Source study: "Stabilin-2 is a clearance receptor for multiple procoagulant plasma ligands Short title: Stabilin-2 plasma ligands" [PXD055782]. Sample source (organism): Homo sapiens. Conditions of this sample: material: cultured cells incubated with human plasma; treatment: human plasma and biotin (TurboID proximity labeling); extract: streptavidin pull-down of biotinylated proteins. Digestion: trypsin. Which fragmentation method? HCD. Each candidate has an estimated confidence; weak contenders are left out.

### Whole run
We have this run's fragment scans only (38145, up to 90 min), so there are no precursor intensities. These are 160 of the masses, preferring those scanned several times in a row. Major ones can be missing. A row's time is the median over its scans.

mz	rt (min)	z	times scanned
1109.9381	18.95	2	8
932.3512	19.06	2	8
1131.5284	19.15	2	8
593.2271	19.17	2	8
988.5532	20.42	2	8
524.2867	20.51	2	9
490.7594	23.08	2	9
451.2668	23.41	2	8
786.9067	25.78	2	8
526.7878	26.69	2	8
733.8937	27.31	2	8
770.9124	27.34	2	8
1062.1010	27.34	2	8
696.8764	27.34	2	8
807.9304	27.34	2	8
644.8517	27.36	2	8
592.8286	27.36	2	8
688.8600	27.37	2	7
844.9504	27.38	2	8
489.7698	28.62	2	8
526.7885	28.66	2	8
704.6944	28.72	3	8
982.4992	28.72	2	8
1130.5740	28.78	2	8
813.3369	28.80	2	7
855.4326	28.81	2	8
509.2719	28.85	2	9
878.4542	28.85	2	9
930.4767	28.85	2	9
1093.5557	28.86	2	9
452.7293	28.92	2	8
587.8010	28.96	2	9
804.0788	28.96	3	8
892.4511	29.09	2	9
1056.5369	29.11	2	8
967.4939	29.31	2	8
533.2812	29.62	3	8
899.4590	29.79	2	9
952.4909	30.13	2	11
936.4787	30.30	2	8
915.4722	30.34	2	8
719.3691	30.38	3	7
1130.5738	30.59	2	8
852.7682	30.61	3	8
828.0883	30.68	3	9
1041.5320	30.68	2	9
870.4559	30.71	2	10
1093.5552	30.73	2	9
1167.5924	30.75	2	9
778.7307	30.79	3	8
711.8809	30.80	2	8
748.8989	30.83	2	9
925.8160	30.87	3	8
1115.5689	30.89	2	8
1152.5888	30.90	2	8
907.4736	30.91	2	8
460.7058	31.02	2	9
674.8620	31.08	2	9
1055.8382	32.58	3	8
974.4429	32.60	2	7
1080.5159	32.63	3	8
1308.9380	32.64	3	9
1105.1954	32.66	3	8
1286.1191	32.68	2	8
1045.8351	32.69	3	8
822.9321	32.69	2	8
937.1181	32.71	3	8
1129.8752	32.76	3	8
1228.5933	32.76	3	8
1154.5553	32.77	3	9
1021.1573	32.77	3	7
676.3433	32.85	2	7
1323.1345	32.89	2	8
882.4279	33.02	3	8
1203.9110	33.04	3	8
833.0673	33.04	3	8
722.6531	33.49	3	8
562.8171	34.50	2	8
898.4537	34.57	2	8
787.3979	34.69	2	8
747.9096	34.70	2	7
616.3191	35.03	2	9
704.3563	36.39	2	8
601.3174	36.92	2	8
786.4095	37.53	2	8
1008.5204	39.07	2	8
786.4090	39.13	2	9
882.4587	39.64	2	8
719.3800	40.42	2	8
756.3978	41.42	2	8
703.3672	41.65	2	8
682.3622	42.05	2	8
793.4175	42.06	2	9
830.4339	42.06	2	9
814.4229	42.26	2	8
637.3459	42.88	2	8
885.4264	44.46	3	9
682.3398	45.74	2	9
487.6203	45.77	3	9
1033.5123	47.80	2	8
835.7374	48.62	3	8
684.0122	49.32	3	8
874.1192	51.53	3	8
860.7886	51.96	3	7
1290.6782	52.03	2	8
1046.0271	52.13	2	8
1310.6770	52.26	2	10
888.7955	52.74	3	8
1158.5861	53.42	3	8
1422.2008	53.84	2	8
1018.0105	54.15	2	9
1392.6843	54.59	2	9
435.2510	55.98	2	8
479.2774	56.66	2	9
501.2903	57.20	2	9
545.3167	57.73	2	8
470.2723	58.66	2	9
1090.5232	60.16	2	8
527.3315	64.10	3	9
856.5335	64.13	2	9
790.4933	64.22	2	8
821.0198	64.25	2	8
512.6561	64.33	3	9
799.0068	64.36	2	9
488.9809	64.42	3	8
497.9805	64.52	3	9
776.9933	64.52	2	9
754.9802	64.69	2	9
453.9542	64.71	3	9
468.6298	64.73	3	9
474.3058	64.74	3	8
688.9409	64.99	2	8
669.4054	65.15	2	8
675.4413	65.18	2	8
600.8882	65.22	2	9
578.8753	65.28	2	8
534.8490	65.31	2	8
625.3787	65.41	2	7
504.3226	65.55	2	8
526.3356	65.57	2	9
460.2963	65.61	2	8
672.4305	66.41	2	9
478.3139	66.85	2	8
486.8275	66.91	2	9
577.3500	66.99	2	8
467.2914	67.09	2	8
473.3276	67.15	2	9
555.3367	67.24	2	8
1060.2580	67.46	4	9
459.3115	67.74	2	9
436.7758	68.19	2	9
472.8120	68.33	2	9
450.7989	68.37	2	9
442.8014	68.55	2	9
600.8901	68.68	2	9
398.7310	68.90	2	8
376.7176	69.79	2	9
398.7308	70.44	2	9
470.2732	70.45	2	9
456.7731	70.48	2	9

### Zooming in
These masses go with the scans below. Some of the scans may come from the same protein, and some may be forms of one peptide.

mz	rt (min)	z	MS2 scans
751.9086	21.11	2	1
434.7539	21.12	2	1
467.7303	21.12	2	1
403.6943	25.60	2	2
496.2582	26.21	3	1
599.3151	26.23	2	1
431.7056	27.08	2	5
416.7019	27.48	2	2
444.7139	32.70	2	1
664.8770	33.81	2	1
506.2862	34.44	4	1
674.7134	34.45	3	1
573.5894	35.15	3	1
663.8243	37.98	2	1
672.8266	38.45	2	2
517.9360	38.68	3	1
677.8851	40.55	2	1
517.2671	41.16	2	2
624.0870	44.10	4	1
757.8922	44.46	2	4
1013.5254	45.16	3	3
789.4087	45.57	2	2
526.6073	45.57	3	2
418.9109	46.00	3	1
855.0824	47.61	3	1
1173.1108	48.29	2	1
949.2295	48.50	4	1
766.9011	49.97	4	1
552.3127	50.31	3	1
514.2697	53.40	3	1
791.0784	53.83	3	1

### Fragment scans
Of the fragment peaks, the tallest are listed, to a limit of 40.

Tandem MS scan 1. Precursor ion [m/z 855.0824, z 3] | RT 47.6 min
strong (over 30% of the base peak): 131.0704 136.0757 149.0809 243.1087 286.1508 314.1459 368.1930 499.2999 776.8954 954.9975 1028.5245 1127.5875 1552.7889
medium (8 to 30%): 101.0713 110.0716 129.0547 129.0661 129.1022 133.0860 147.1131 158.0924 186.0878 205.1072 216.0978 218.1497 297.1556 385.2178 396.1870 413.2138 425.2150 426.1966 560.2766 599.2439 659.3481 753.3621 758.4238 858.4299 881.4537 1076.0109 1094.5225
Suggested sequence: GANAVGYTNYPDNVVFKFC(+57.02)EVAK
Reliability: 0.99
Protein: Pyruvate carboxylase, mitochondrial (PC, P11498)
Fragment annotation:
101.07: a2
129.07: b2
129.10: y1-H2O
136.08: imm(Y)
147.11: y1
158.09: internal AN-CO
186.09: internal AN
216.10: internal TN
218.15: y2
243.11: b3
286.15: a4
314.15: b4
385.22: a5
396.19: b5-NH3
413.21: b5
426.20: internal PDNV
753.36: y6
776.90: y13++
858.43: y14++
881.45: y7
1028.52: y8
1076.01: y18++
1127.59: y9
1552.79: y13

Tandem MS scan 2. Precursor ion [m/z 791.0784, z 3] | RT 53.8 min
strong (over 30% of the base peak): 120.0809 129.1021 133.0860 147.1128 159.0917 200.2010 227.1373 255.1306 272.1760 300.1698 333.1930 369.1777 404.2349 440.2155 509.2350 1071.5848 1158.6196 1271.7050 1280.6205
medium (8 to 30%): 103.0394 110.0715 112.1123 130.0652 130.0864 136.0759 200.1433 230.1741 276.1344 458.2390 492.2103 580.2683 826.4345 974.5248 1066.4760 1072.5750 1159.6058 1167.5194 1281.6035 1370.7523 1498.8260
Suggested sequence: (+26.02)-LDNASAFQGAVISPHYDSLLVK
Reliability: 0.40
Next best: another sequence or form (0.60)
Protein: Pyruvate carboxylase, mitochondrial (PC, P11498), if the peptide is right
Fragment annotation:
110.07: imm(H)
112.11: a1
120.08: imm(F)
129.10: y1-H2O
130.09: y1-NH3
136.08: imm(Y)
147.11: y1
227.14: a2
255.13: b2
276.13: internal FQ
369.18: b3
440.22: b4
509.24: b5-H2O
580.27: b6-H2O
974.52: y8
1071.58: y9
1158.62: y10
1271.71: y11
1370.75: y12
1498.83: y14

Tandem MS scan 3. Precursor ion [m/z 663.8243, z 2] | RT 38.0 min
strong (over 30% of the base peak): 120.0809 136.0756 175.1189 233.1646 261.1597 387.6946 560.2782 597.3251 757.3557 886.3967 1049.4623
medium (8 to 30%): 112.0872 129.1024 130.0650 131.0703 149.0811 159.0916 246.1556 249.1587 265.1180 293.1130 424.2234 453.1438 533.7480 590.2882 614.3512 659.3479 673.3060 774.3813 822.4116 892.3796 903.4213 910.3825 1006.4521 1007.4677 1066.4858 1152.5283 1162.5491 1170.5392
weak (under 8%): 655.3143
Suggested sequence: FLYEC(+57.02)PWRR
Reliability: 0.99
Protein: Pyruvate carboxylase, mitochondrial (PC, P11498)
Fragment annotation:
112.09: imm(R-NH3)
120.08: imm(F)
136.08: imm(Y)
159.09: imm(W)
175.12: y1
233.16: a2
261.16: b2
265.12: internal YE-CO
293.11: internal YE
387.69: y5++
424.22: b3
453.14: internal YEC(+57.02)
533.75: y7++
590.29: y8++
597.33: y4-NH3
614.35: y4
655.31: precursor-NH3++
757.36: y5-NH3
774.38: y5
886.40: y6-NH3
903.42: y6
1049.46: y7-NH3
1066.49: y7
1152.53: b8
1162.55: y8-NH3

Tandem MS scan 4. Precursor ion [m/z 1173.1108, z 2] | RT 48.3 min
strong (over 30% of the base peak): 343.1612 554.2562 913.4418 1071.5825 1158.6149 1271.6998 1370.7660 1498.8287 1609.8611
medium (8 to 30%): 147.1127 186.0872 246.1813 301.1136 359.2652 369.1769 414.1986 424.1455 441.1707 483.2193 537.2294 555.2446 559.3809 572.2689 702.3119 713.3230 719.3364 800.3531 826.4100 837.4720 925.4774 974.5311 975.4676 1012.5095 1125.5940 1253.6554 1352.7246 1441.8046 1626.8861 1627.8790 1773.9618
Suggested sequence: LDNASAFQGAVISPHYDSLLVK
Reliability: 0.99
Protein: Pyruvate carboxylase, mitochondrial (PC, P11498)
Fragment annotation:
147.11: y1
186.09: internal NA
246.18: y2
301.11: internal DNA
343.16: b3
359.27: y3
414.20: b4
483.22: b5-H2O
554.26: b6-H2O
555.24: b6-NH3
559.38: y5
572.27: b6
702.31: b7-NH3
713.32: internal PHYDSL
719.34: b7
837.47: y7
974.53: y8
1071.58: y9
1158.61: y10
1271.70: y11
1370.77: y12
1441.80: y13
1498.83: y14
1609.86: y15-NH3
1626.89: y15
1627.88: y15 isotope
1773.96: y16

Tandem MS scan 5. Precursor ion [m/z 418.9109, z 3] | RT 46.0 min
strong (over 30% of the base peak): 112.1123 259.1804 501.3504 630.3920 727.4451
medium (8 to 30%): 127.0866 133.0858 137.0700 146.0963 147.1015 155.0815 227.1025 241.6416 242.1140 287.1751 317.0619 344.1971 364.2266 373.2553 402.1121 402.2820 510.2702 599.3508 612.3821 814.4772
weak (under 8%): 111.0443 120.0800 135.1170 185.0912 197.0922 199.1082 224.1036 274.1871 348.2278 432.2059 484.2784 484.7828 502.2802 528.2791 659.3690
Suggested sequence: (+26.02)-FIGPSPEVVRK
Reliability: 0.85
Next best: another sequence or form (0.15)
Protein: Pyruvate carboxylase, mitochondrial (PC, P11498)
Fragment annotation:
120.08: imm(F)
127.09: internal GP-CO
146.10: a1
155.08: internal GP
185.09: internal PS
199.11: internal PE-CO
224.10: internal GPS-H2O
227.10: internal PE
242.11: internal GPS
259.18: a2
287.18: b2
344.20: b3
364.23: y6++
402.28: y3
484.78: y9++
501.35: y4
510.27: b5-H2O
528.28: b5
612.38: y5-H2O
630.39: y5
727.45: y6
814.48: y7

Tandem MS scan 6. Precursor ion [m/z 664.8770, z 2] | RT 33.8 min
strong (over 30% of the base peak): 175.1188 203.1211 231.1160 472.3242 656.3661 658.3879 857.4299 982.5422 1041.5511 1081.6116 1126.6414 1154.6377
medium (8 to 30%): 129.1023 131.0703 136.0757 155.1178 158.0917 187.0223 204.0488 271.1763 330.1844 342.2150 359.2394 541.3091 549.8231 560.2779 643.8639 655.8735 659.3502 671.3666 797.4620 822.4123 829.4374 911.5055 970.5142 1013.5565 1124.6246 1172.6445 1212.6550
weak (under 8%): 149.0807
Suggested sequence: VMVANRGEIAIR
Reliability: 0.99
Protein: Pyruvate carboxylase, mitochondrial (PC, P11498)
Fragment annotation:
158.09: y1-NH3
175.12: y1
203.12: a2
231.12: b2
271.18: y2-NH3
330.18: b3
342.22: y3-NH3
359.24: y3
472.32: y4
541.31: y10-NH3++
549.82: y10++
655.87: precursor-H2O++
656.37: precursor-NH3++
658.39: y6
671.37: b6
797.46: y7-NH3
829.44: a8
857.43: b8
911.51: y8-NH3
970.51: b9
982.54: y9-NH3
1013.56: a10
1041.55: b10
1081.61: y10-NH3
1126.64: a11
1154.64: b11
1212.66: y11-NH3

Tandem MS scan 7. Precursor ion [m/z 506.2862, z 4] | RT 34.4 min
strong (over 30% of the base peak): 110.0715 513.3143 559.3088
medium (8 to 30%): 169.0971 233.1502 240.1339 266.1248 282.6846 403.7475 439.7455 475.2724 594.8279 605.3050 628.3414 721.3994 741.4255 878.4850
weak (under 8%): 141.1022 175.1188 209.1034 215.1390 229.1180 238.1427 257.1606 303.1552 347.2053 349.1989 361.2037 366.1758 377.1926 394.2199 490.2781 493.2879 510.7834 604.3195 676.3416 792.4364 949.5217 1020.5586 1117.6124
Suggested sequence: HQKVVEIAPAAHLDPQLR
Reliability: 0.99
Protein: Pyruvate carboxylase, mitochondrial (PC, P11498)
Fragment annotation:
110.07: imm(H)
141.10: internal AP-CO
169.10: internal AP
175.12: y1
209.10: internal AH
229.12: internal VE
238.14: b4-H2O++
240.13: internal APA
257.16: y4++
266.12: b2
361.20: b6++
366.18: internal HLD
377.19: b3-NH3
394.22: b3
439.75: y7++
490.28: internal PAAHL
493.29: b4
510.78: y9++
513.31: y4
559.31: y10++
594.83: y11++
605.31: internal PAAHLD
628.34: y5
721.40: b6
741.43: y6
878.49: y7
949.52: y8
1020.56: y9
1117.61: y10

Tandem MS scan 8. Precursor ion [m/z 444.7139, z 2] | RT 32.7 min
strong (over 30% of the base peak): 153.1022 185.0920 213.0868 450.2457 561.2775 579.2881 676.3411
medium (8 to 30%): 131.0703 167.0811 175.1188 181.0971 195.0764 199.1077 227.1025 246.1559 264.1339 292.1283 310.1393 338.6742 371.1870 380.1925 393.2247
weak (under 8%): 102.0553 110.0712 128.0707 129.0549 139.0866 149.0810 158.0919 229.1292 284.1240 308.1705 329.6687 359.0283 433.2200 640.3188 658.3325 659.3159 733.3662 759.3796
Suggested sequence: (+26.02)-EGPEGFAR
Reliability: 0.75
Next best: another sequence or form (0.25)
Protein: Pyruvate carboxylase, mitochondrial (PC, P11498), if the peptide is right
Fragment annotation:
102.06: imm(E)
128.07: a1
158.09: y1-NH3
175.12: y1
185.09: a2
195.08: b2-H2O
199.11: internal PE-CO
213.09: b2
227.10: internal PE
229.13: y2-NH3
246.16: y2
284.12: internal GPE
292.13: b3-H2O
310.14: b3
329.67: y6-H2O++
338.67: y6++
393.22: y3
433.22: y4-NH3
450.25: y4
561.28: y5-H2O
579.29: y5
658.33: y6-H2O
659.32: y6-NH3
676.34: y6
733.37: y7

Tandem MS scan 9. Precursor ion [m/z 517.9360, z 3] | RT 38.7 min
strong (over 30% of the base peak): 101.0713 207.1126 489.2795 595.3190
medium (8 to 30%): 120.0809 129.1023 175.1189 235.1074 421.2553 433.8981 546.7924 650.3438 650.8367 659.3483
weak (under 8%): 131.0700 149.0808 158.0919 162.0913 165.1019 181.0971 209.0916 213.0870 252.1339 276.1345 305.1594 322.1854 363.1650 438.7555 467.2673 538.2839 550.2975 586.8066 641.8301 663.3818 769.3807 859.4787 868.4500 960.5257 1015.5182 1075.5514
Suggested sequence: SFQPDTGRIEVFR
Reliability: 0.99
Protein: Pyruvate carboxylase, mitochondrial (PC, P11498)
Fragment annotation:
101.07: imm(Q)
120.08: imm(F)
158.09: y1-NH3
175.12: y1
207.11: a2
213.09: internal PD
235.11: b2
276.13: internal FQ
305.16: y2-NH3
322.19: y2
363.17: b3
421.26: y3
438.76: y7++
489.28: y8++
538.28: y9-NH3++
546.79: y9++
550.30: y4
586.81: y10-NH3++
595.32: y10++
650.34: y11-H2O++
650.84: y11-NH3++
659.35: y11++
663.38: y5
859.48: y7-NH3
960.53: y8-NH3
1075.55: y9-NH3

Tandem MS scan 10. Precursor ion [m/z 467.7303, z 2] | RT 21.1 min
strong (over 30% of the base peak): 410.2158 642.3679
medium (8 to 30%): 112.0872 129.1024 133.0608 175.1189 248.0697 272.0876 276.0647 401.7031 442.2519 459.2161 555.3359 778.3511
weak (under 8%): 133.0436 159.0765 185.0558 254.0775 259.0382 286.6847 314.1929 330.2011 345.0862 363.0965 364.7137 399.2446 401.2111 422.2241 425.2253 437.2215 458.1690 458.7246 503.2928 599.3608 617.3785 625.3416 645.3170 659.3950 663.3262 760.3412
Suggested sequence: DC(+57.02)SIQRR
Reliability: 0.98
Protein: Pyruvate carboxylase, mitochondrial (PC, P11498) (or a close relative)
Fragment annotation:
112.09: imm(R-NH3)
133.04: imm(C(cam))
175.12: y1
248.07: a2
276.06: b2
286.68: y4++
314.19: y2-NH3
330.20: y5++
345.09: b3-H2O
363.10: b3
401.21: y6-H2O++
401.70: y6-NH3++
410.22: y6++
442.25: y3-NH3
458.17: b4-H2O
458.72: precursor-H2O++
459.22: precursor-NH3++
555.34: y4-NH3
642.37: y5-NH3
659.40: y5
760.34: b6

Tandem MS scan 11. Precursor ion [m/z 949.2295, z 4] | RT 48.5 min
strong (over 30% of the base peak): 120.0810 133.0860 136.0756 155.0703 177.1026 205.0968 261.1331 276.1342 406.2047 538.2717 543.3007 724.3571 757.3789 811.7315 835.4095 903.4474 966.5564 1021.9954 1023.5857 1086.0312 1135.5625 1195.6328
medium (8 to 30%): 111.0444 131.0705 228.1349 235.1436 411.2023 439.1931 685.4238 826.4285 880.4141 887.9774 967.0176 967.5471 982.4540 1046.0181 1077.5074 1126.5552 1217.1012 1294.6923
Suggested sequence: no confident match

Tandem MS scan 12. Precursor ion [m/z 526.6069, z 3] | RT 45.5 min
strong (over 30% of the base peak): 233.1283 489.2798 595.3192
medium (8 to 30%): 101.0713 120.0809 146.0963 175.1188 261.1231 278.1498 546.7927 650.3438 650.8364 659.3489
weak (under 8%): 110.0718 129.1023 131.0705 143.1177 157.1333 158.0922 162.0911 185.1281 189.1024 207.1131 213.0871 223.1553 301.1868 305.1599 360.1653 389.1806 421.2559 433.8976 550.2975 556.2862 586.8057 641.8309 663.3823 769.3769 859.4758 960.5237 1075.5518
Relative to scan 9, the neutral mass is about 26.01 Da heavier. Shared peaks include scan 9's y1, y3, y4, y5, y8++, y9++, y10++ and y11++. Shifted by that mass: scan 9's b2 to 261.12, b3 to 389.18.
Suggested sequence: (+26.02)-SFQPDTGRIEVFR
Reliability: 0.85
Next best: another sequence or form (0.15)
Protein: Pyruvate carboxylase, mitochondrial (PC, P11498)
Fragment annotation:
101.07: imm(Q)
120.08: imm(F)
158.09: y1-NH3
175.12: y1
213.09: internal PD
233.13: a2
261.12: b2
305.16: y2-NH3
389.18: b3
421.26: y3
489.28: y8++
546.79: y9++
550.30: y4
586.81: y10-NH3++
595.32: y10++
650.34: y11-H2O++
650.84: y11-NH3++
659.35: y11++
663.38: y5
859.48: y7-NH3
960.52: y8-NH3
1075.55: y9-NH3

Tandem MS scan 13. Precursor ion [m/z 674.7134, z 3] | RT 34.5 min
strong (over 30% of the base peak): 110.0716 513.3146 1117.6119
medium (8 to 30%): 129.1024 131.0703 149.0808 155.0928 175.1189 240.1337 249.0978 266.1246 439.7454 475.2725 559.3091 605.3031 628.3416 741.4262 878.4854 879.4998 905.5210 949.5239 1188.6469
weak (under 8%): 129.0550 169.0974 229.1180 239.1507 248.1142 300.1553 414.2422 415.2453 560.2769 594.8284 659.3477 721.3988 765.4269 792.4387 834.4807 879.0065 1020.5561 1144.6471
Same neutral mass as scan 7, at another charge and at about the same time. Recurring here: scan 7's y6, y7, y7++, y8, y9, y10, y10++ and y11++.
Suggested sequence: HQKVVEIAPAAHLDPQLR
Reliability: 0.99
Protein: Pyruvate carboxylase, mitochondrial (PC, P11498)
Fragment annotation:
110.07: imm(H)
169.10: internal AP
175.12: y1
229.12: internal VE
240.13: internal APA
248.11: b2-H2O
249.10: b2-NH3
266.12: b2
439.75: y7++
513.31: y4
559.31: y10++
594.83: y11++
605.30: internal PAAHLD
628.34: y5
721.40: b6
741.43: y6
765.43: y14++
834.48: b7
878.49: y7
879.01: y16++
905.52: b8
949.52: y8
1020.56: y9
1117.61: y10
1144.65: b11
1188.65: y11

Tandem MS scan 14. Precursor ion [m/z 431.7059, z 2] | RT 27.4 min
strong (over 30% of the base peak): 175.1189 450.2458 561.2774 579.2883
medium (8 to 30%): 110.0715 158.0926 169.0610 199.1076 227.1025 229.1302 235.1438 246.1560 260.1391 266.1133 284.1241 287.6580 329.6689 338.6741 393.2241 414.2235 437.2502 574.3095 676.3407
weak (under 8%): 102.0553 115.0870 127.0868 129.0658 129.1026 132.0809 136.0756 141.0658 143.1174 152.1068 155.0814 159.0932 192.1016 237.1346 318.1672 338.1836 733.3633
Suggested sequence: EGPEGFAR
Reliability: 0.99
Protein: Pyruvate carboxylase, mitochondrial (PC, P11498)
Fragment annotation:
102.06: a1
127.09: internal GP-CO
155.08: internal GP
158.09: y1-NH3
169.06: b2-H2O
175.12: y1
199.11: internal PE-CO
227.10: internal PE
229.13: y2-NH3
246.16: y2
266.11: b3-H2O
284.12: b3
329.67: y6-H2O++
338.67: y6++
393.22: y3
450.25: y4
561.28: y5-H2O
579.29: y5
676.34: y6
733.36: y7

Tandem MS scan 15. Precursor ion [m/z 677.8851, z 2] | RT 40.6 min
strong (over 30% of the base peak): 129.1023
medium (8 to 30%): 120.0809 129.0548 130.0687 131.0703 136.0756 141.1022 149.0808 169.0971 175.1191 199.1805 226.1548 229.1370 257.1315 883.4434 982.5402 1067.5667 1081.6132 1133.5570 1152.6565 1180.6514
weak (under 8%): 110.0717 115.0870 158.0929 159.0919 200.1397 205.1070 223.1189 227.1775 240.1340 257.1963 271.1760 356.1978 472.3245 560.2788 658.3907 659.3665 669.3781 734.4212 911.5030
Compared with scan 6, the neutral mass is about 26.02 Da heavier. Shared peaks include that scan's y1, y4 and y6. Moved by the same mass: scan 6's b2 to 257.13, b3 to 356.20, b8 to 883.44, b10 to 1067.57, b11 to 1180.65.
Suggested sequence: (+26.02)-VMVANRGEIAIR
Reliability: 0.85
Next best: another sequence or form (0.15)
Protein: Pyruvate carboxylase, mitochondrial (PC, P11498)
Fragment annotation:
158.09: y1-NH3
175.12: y1
229.14: a2
257.13: b2
271.18: y2-NH3
356.20: b3
472.32: y4
658.39: y6
669.38: precursor-NH3++
883.44: b8
911.50: y8-NH3
982.54: y9-NH3
1067.57: b10
1081.61: y10-NH3
1152.66: a11
1180.65: b11

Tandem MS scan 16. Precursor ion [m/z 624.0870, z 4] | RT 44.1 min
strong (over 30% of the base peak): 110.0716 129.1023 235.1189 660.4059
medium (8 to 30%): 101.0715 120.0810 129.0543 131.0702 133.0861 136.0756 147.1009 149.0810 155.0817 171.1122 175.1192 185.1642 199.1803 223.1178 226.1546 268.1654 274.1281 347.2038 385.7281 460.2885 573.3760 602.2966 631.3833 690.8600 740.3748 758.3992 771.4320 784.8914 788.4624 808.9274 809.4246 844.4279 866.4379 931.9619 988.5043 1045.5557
Suggested sequence: HPGLLLMDTTFRDAHQSLLATR
Reliability: 0.90
Protein: Pyruvate carboxylase, mitochondrial (PC, P11498)
Fragment annotation:
101.07: imm(Q)
110.07: imm(H)
120.08: imm(F)
155.08: internal PG
171.11: internal GL
175.12: y1
235.12: b2
268.17: internal PGL
274.13: b3-H2O
347.20: y3
385.73: y7-H2O++
460.29: y4
573.38: y5
660.41: y6
740.37: b13-H2O++
758.40: y13++
771.43: y7-NH3
784.89: b14++
788.46: y7
808.93: y14++
809.42: y14++ isotope
844.43: b15-H2O++
866.44: y15++
931.96: y16++
988.50: y17++

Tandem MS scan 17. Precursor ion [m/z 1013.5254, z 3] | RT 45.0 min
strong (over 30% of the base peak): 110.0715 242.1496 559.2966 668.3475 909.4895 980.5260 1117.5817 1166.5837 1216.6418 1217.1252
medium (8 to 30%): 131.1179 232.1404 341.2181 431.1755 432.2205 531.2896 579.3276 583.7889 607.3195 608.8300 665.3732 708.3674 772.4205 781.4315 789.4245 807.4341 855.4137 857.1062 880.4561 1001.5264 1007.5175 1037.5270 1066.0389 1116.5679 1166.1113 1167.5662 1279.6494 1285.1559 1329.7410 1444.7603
Suggested sequence: LQVEHTVTEEITDVDLVHAQIHVAEGR
Reliability: 0.99
Protein: Pyruvate carboxylase, mitochondrial (PC, P11498)
Fragment annotation:
110.07: imm(H)
232.14: y2
242.15: b2
341.22: b3
431.18: internal TDVD
432.22: y4
531.29: y5
559.30: y10++
579.33: a5
583.79: b10++
607.32: b5
608.83: y11++
665.37: y12++
668.35: y6
708.37: b6
772.42: y14++
781.43: y7
789.42: b7-H2O
807.43: b7
855.41: b15++
880.46: y16++
909.49: y8
980.53: y9
1001.53: y18++
1007.52: precursor-H2O+++
1037.53: b9
1066.04: y19++
1116.57: y20++
1117.58: y10
1166.11: y21++
1279.65: b11
1285.16: y23++
1329.74: y12
1444.76: y13

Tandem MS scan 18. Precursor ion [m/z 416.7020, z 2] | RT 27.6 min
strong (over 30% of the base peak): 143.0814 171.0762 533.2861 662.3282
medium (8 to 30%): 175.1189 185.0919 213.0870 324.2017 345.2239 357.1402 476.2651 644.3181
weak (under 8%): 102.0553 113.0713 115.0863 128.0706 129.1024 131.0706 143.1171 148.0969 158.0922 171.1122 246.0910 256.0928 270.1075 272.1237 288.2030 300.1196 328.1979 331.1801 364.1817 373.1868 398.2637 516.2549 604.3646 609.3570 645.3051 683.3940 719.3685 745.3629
Suggested sequence: none found

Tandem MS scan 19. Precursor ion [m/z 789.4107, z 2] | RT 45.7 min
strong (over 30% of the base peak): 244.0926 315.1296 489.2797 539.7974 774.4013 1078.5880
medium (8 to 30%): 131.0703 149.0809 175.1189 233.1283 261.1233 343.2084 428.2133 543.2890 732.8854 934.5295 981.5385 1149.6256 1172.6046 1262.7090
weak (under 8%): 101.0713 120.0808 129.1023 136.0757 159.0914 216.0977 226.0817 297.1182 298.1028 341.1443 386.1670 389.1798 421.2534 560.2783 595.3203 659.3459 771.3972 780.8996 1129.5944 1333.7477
Same neutral mass as scan 12, in a different charge state and at about the same time. Recurring here: that scan's b2, b3, y1, y3, y8++, y10++ and y11++.
Suggested sequence: (+26.02)-SFQPDTGRIEVFR
Reliability: 0.85
Next best: another sequence or form (0.15)
Protein: Pyruvate carboxylase, mitochondrial (PC, P11498)
Fragment annotation:
101.07: imm(Q)
120.08: imm(F)
175.12: y1
233.13: a2
261.12: b2
341.14: internal QPD
389.18: b3
421.25: y3
489.28: y8++
595.32: y10++
659.35: y11++
732.89: y12++
780.90: precursor-NH3++
1172.60: y10-NH3

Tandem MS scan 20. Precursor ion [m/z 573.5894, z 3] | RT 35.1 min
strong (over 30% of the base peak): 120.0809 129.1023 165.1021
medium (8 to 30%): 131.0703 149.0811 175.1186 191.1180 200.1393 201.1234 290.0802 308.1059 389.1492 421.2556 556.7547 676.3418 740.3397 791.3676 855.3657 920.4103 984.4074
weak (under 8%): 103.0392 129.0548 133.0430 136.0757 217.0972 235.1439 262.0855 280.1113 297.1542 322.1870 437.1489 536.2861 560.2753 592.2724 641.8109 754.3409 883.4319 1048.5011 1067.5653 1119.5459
Suggested sequence: FC(+57.02)EVAKEN(+0.98)GM(+15.99)DVFR
Reliability: 0.99
Protein: Pyruvate carboxylase, mitochondrial (PC, P11498)
Fragment annotation:
120.08: imm(F)
133.04: imm(C(cam))
175.12: y1
200.14: internal AK
262.09: internal C(+57.02)E-CO
280.11: a2
290.08: internal C(+57.02)E
308.11: b2
322.19: y2
389.15: internal C(+57.02)EV
421.26: y3
437.15: b3
536.29: y4
556.75: y9++
560.28: y10-CH4SO++
592.27: y10++
641.81: y11++
676.34: y6-CH4SO
740.34: y6
791.37: y7-CH4SO
855.37: y7
920.41: y8-CH4SO
984.41: y8
1048.50: y9-CH4SO
1119.55: y10-CH4SO

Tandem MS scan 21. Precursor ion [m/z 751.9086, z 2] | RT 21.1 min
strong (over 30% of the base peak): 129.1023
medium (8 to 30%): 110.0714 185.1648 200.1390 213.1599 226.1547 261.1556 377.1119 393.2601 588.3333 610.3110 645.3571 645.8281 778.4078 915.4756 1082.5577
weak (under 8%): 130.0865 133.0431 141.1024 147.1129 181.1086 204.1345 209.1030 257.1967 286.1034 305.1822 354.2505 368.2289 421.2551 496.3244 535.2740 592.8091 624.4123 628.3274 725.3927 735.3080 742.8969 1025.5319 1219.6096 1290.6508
Suggested sequence: VIAHGK(+57.02)DHPTAATK
Reliability: 0.60
Next best: VIAHGKD(+57.02)HPTAATK (0.10); another sequence or form (0.30)
Same sequence; the site is what is uncertain.
Protein: Pyruvate carboxylase, mitochondrial (PC, P11498), if the peptide is right
Fragment annotation for the leading candidate:
110.07: imm(H)
129.10: y1-H2O
130.09: y1-NH3
147.11: y1
181.11: internal AH-CO
185.16: a2
209.10: internal AH
213.16: b2
393.26: a4
421.26: b4
588.33: y6
592.81: b11++
610.31: y11++
628.33: b12++
645.83: y12++
725.39: y7
742.90: precursor-H2O++
778.41: b7
915.48: b8
1025.53: y9
1082.56: y10
1219.61: y11
1290.65: y12

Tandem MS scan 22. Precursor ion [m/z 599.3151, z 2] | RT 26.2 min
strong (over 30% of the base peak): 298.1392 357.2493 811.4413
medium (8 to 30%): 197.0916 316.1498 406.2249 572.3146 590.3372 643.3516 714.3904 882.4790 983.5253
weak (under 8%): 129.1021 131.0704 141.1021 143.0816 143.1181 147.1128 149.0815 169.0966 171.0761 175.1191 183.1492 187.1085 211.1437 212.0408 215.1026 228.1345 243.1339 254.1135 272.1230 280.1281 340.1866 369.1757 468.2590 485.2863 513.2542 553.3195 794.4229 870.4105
Suggested sequence: (+26.02)-TSTAPAASPNVR
Reliability: 0.85
Next best: another sequence or form (0.15)
Protein: Pyruvate carboxylase, mitochondrial (PC, P11498)
Fragment annotation:
141.10: internal AP-CO
143.08: internal AA
169.10: internal AP
175.12: y1
187.11: a2
197.09: b2-H2O
215.10: b2
298.14: b3-H2O
316.15: b3
369.18: b4-H2O
406.22: y8++
468.26: y4-NH3
485.29: y4
572.31: y5
643.35: y6
714.39: y7
794.42: y8-NH3
811.44: y8
882.48: y9
983.53: y10

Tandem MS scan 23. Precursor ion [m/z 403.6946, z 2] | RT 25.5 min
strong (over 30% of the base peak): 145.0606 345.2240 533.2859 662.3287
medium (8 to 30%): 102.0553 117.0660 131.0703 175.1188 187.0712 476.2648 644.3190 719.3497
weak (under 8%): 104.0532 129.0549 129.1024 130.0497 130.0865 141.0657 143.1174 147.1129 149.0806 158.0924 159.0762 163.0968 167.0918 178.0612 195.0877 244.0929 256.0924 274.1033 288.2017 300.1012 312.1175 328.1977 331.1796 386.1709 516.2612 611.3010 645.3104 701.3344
Suggested sequence: SGEGMGIR
Reliability: 0.99
Protein: Pyruvate carboxylase, mitochondrial (PC, P11498)
Fragment annotation:
102.06: imm(E)
104.05: imm(M)
117.07: a2
145.06: b2
158.09: y1-NH3
159.08: internal GE-CO
175.12: y1
187.07: internal GE
244.09: internal GEG
256.09: b3-H2O
274.10: b3
288.20: y2
328.20: y3-NH3
345.22: y3
476.26: y4
516.26: y5-NH3
533.29: y5
644.32: y6-H2O
662.33: y6
701.33: y7-H2O
719.35: y7

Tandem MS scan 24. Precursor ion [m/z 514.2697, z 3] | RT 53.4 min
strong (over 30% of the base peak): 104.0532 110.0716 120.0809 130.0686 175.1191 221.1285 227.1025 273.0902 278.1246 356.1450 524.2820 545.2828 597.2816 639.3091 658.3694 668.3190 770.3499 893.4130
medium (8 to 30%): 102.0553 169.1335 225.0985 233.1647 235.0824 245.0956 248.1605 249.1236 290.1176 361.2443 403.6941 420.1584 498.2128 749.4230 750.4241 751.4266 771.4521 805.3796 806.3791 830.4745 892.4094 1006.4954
Suggested sequence: (+26.02)-NHPGLLLMDTTFR
Reliability: 0.70
Next best: another sequence or form (0.30)
Protein: Pyruvate carboxylase, mitochondrial (PC, P11498), if the peptide is right
Fragment annotation:
104.05: imm(M)
110.07: imm(H)
120.08: imm(F)
175.12: y1
221.13: internal TF-CO
249.12: internal TF
278.12: b2
524.28: y4
545.28: b5
639.31: y5
658.37: b6
770.35: y6
771.45: b7

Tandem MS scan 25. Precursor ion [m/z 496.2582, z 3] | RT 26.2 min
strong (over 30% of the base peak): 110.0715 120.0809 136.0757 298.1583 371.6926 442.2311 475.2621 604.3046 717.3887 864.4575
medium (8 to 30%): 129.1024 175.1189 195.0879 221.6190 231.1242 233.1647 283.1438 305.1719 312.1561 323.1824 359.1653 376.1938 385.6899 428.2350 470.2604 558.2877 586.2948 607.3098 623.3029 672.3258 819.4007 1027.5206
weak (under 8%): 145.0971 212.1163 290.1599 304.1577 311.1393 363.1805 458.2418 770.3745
Suggested sequence: HGKHYFIEVNSR
Reliability: 0.99
Protein: Pyruvate carboxylase, mitochondrial (PC, P11498)
Fragment annotation:
110.07: imm(H)
120.08: imm(F)
136.08: imm(Y)
175.12: y1
195.09: b2
221.62: b4-H2O++
283.14: internal YF-CO
305.17: b3-H2O
311.14: internal YF
312.16: b5++
323.18: b3
359.17: y3-NH3
376.19: y3
385.69: b6++
442.23: b7++
475.26: y4
586.29: y5-H2O
604.30: y5
623.30: b5
717.39: y6
770.37: b6
864.46: y7
1027.52: y8

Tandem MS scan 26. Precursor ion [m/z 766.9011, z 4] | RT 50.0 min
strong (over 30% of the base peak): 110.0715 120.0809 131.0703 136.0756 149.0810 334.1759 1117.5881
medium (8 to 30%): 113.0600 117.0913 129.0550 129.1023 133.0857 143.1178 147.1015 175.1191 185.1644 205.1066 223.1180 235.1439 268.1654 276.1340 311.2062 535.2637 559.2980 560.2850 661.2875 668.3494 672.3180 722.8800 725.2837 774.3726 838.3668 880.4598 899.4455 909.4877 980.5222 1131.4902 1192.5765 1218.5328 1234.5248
Suggested sequence: (+26.02)-LQVEHTVTEEITDVDLVHAQIHVAEGR
Reliability: 0.35
Next best: another sequence or form (0.65)
Protein: Pyruvate carboxylase, mitochondrial (PC, P11498), if the peptide is right
Fragment annotation:
110.07: imm(H)
175.12: y1
268.17: b2
559.30: y10++
668.35: y6
722.88: y13++
880.46: y16++
909.49: y8
980.52: y9
1117.59: y10
1192.58: b10

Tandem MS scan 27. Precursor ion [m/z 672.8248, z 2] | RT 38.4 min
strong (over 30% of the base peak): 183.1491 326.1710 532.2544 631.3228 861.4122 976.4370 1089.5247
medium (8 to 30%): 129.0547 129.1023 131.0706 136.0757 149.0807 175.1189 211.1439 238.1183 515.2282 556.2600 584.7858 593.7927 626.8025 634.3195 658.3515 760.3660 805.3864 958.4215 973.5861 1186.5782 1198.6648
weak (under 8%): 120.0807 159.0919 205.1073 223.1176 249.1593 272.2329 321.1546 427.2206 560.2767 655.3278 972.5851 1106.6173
Suggested sequence: GTPLDTEVPMER
Reliability: 0.99
Protein: Pyruvate carboxylase, mitochondrial (PC, P11498)
Fragment annotation:
175.12: y1
183.15: internal PL-CO
211.14: internal PL
238.12: b3-H2O
326.17: internal PLD
427.22: internal TPLD
515.23: y4-NH3
532.25: y4
556.26: internal PLDTE
584.79: y10-H2O++
593.79: y10++
631.32: y5
655.33: internal PLDTEV
760.37: y6
861.41: y7
958.42: y8-H2O
976.44: y8
1089.52: y9
1186.58: y10

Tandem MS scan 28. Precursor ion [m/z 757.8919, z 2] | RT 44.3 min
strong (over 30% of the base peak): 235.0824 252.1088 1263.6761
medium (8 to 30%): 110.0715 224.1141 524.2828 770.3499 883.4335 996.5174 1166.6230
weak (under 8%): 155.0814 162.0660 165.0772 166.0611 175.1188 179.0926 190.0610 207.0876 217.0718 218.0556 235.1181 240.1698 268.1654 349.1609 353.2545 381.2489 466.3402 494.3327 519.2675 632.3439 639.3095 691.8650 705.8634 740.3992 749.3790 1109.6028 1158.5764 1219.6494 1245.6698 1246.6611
Suggested sequence: NHPGLLLMDTTFR
Reliability: 0.99
Protein: Pyruvate carboxylase, mitochondrial (PC, P11498)
Fragment annotation:
110.07: imm(H)
155.08: internal PG
175.12: y1
224.11: a2
235.08: b2-NH3
235.12: internal HP
252.11: b2
268.17: internal PGL
349.16: b3
381.25: internal PGLL
494.33: internal PGLLL
519.27: b5
524.28: y4
639.31: y5
691.87: y12-H2O++
749.38: precursor-NH3++
770.35: y6
883.43: y7
996.52: y8
1109.60: y9
1166.62: y10
1245.67: y11-H2O
1263.68: y11

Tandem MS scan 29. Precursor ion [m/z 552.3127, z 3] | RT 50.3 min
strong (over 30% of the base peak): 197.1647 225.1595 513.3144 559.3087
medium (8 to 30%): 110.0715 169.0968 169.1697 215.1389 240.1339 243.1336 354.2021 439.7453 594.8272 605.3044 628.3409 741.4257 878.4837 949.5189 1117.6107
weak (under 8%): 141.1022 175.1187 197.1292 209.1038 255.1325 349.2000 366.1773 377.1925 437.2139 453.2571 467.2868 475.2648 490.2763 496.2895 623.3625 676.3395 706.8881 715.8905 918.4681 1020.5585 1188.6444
Relative to scan 7, this peptide measures about 367.20 Da lighter. The peaks in common include that scan's y6, y7, y7++, y8, y9, y10, y10++ and y11++. Shifted by that mass: scan 7's b6 to 354.20 (b3 here).
Suggested sequence: (+26.02)-VVEIAPAAHLDPQLR
Reliability: 0.80
Next best: another sequence or form (0.20)
Protein: Pyruvate carboxylase, mitochondrial (PC, P11498), if the peptide is right
Fragment annotation:
110.07: imm(H)
141.10: internal AP-CO
169.10: internal AP
175.12: y1
197.16: a2
209.10: internal AH
215.14: internal EI-CO
225.16: b2
240.13: internal APA
243.13: internal EI
354.20: b3
366.18: internal HLD
377.19: internal PAAH
437.21: internal AHLD
439.75: y7++
467.29: b4
475.26: y8++
490.28: internal PAAHL
496.29: y4-NH3
513.31: y4
559.31: y10++
594.83: y11++
605.30: internal PAAHLD
628.34: y5
706.89: y13-H2O++
715.89: y13++
741.43: y6
878.48: y7
949.52: y8
1020.56: y9
1117.61: y10
1188.64: y11

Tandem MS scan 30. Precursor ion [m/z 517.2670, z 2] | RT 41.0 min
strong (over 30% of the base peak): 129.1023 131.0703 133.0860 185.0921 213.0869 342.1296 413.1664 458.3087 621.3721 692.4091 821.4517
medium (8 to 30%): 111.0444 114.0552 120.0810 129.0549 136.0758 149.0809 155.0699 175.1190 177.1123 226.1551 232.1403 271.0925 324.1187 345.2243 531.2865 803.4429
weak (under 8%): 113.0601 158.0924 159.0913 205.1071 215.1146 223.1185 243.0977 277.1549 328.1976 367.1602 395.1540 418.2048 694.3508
Suggested sequence: (+26.02)-ADEAYLIGR
Reliability: 0.90
Protein: Pyruvate carboxylase, mitochondrial (PC, P11498)
Fragment annotation:
136.08: imm(Y)
158.09: y1-NH3
175.12: y1
185.09: a2
213.09: b2
215.11: y2-NH3
232.14: y2
277.15: internal YL
324.12: b3-H2O
328.20: y3-NH3
342.13: b3
345.22: y3
395.15: b4-H2O
413.17: b4
458.31: y4
621.37: y5
692.41: y6
803.44: y7-H2O
821.45: y7

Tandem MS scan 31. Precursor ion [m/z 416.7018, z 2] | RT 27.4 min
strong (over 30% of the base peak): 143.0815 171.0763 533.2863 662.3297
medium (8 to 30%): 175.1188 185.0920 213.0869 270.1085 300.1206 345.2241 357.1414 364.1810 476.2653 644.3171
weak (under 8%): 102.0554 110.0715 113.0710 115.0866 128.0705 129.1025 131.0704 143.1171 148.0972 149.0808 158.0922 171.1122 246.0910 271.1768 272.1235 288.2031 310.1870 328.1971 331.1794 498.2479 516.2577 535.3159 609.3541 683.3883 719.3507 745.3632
Relative to scan 23, this peptide measures about 26.01 Da heavier. Shared peaks include that scan's y1, y2, y3, y4, y5, y6 and y7. Shifted by that mass: that scan's b2 to 171.08, b3 to 300.12.
Suggested sequence: (+26.02)-SGEGMGIR
Reliability: 0.85
Next best: another sequence or form (0.15)
Protein: Pyruvate carboxylase, mitochondrial (PC, P11498)
Fragment annotation:
102.06: imm(E)
143.08: a2
143.12: internal GI-CO
158.09: y1-NH3
171.08: b2
171.11: internal GI
175.12: y1
246.09: internal GMG
271.18: y2-NH3
272.12: a3
288.20: y2
300.12: b3
328.20: y3-NH3
345.22: y3
357.14: b4
476.27: y4
516.26: y5-NH3
533.29: y5
644.32: y6-H2O
662.33: y6
719.35: y7

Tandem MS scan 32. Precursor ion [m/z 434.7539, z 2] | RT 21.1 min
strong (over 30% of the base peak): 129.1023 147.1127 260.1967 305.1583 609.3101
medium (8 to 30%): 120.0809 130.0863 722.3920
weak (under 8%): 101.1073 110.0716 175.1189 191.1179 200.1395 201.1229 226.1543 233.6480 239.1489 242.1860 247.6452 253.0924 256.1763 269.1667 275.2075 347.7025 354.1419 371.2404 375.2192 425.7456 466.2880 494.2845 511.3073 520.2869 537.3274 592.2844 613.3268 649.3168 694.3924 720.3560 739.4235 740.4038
Suggested sequence: VRTHDLK
Reliability: 0.98
Protein: Pyruvate carboxylase, mitochondrial (PC, P11498)
Fragment annotation:
101.11: imm(K)
110.07: imm(H)
129.10: y1-H2O
130.09: y1-NH3
147.11: y1
239.15: b2-NH3
242.19: y2-H2O
247.65: b4++
253.09: internal HD
256.18: b2
260.20: y2
305.16: b5++
354.14: internal THD
375.22: y3
425.75: precursor-H2O++
466.29: a4
494.28: b4
592.28: b5-NH3
609.31: b5
613.33: y5
722.39: b6

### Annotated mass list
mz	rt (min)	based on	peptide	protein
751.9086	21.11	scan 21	VIAHGK(+57.02)DHPTAATK (uncertain)	PC, if the peptide is right
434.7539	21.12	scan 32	VRTHDLK	PC
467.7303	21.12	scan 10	DC(+57.02)SIQRR	PC (or a close relative)
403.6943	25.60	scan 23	SGEGMGIR	PC
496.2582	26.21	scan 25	HGKHYFIEVNSR	PC
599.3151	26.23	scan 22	(+26.02)-TSTAPAASPNVR	PC
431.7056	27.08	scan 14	EGPEGFAR	PC
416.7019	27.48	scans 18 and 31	(+26.02)-SGEGMGIR	PC
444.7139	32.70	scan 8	(+26.02)-EGPEGFAR (uncertain)	PC, if the peptide is right
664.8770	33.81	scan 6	VMVANRGEIAIR	PC
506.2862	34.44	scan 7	HQKVVEIAPAAHLDPQLR	PC
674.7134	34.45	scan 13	HQKVVEIAPAAHLDPQLR	PC
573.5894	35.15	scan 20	FC(+57.02)EVAKEN(+0.98)GM(+15.99)DVFR	PC
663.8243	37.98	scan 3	FLYEC(+57.02)PWRR	PC
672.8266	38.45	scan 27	GTPLDTEVPMER	PC
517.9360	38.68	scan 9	SFQPDTGRIEVFR	PC
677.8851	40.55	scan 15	(+26.02)-VMVANRGEIAIR	PC
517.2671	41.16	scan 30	(+26.02)-ADEAYLIGR	PC
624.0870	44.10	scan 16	HPGLLLMDTTFRDAHQSLLATR	PC
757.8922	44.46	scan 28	NHPGLLLMDTTFR	PC
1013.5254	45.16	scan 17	LQVEHTVTEEITDVDLVHAQIHVAEGR	PC
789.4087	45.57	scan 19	(+26.02)-SFQPDTGRIEVFR	PC
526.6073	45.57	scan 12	(+26.02)-SFQPDTGRIEVFR	PC
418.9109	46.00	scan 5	(+26.02)-FIGPSPEVVRK	PC
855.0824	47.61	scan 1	GANAVGYTNYPDNVVFKFC(+57.02)EVAK	PC
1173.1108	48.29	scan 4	LDNASAFQGAVISPHYDSLLVK	PC
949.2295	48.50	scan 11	unlabelled	-
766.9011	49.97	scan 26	(+26.02)-LQVEHTVTEEITDVDLVHAQIHVAEGR (only a guess)	PC, if the peptide is right
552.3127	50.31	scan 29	(+26.02)-VVEIAPAAHLDPQLR (uncertain)	PC, if the peptide is right
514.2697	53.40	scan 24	(+26.02)-NHPGLLLMDTTFR (uncertain)	PC, if the peptide is right
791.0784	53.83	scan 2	(+26.02)-LDNASAFQGAVISPHYDSLLVK (only a guess)	PC, if the peptide is right

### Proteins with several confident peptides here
- Scans 1, 3, 4, 5, 6, 7, 9, 10, 12, 13, 14, 15, 16, 17, 19, 20, 22, 23, 25, 27, 28, 30, 31 and 32: 19 peptides of Pyruvate carboxylase, mitochondrial (PC, P11498). These scans cover residues 19-30, 40-51, 80-88, 138-148, 264-288, 317-355, 386-428, 548-555, 559-588, 618-626, 645-675 and 819-830 of its 1178 residues. 1 of the peptides could also come from a close relative. Scans 2, 8, 21, 24, 26 and 29 may belong here too.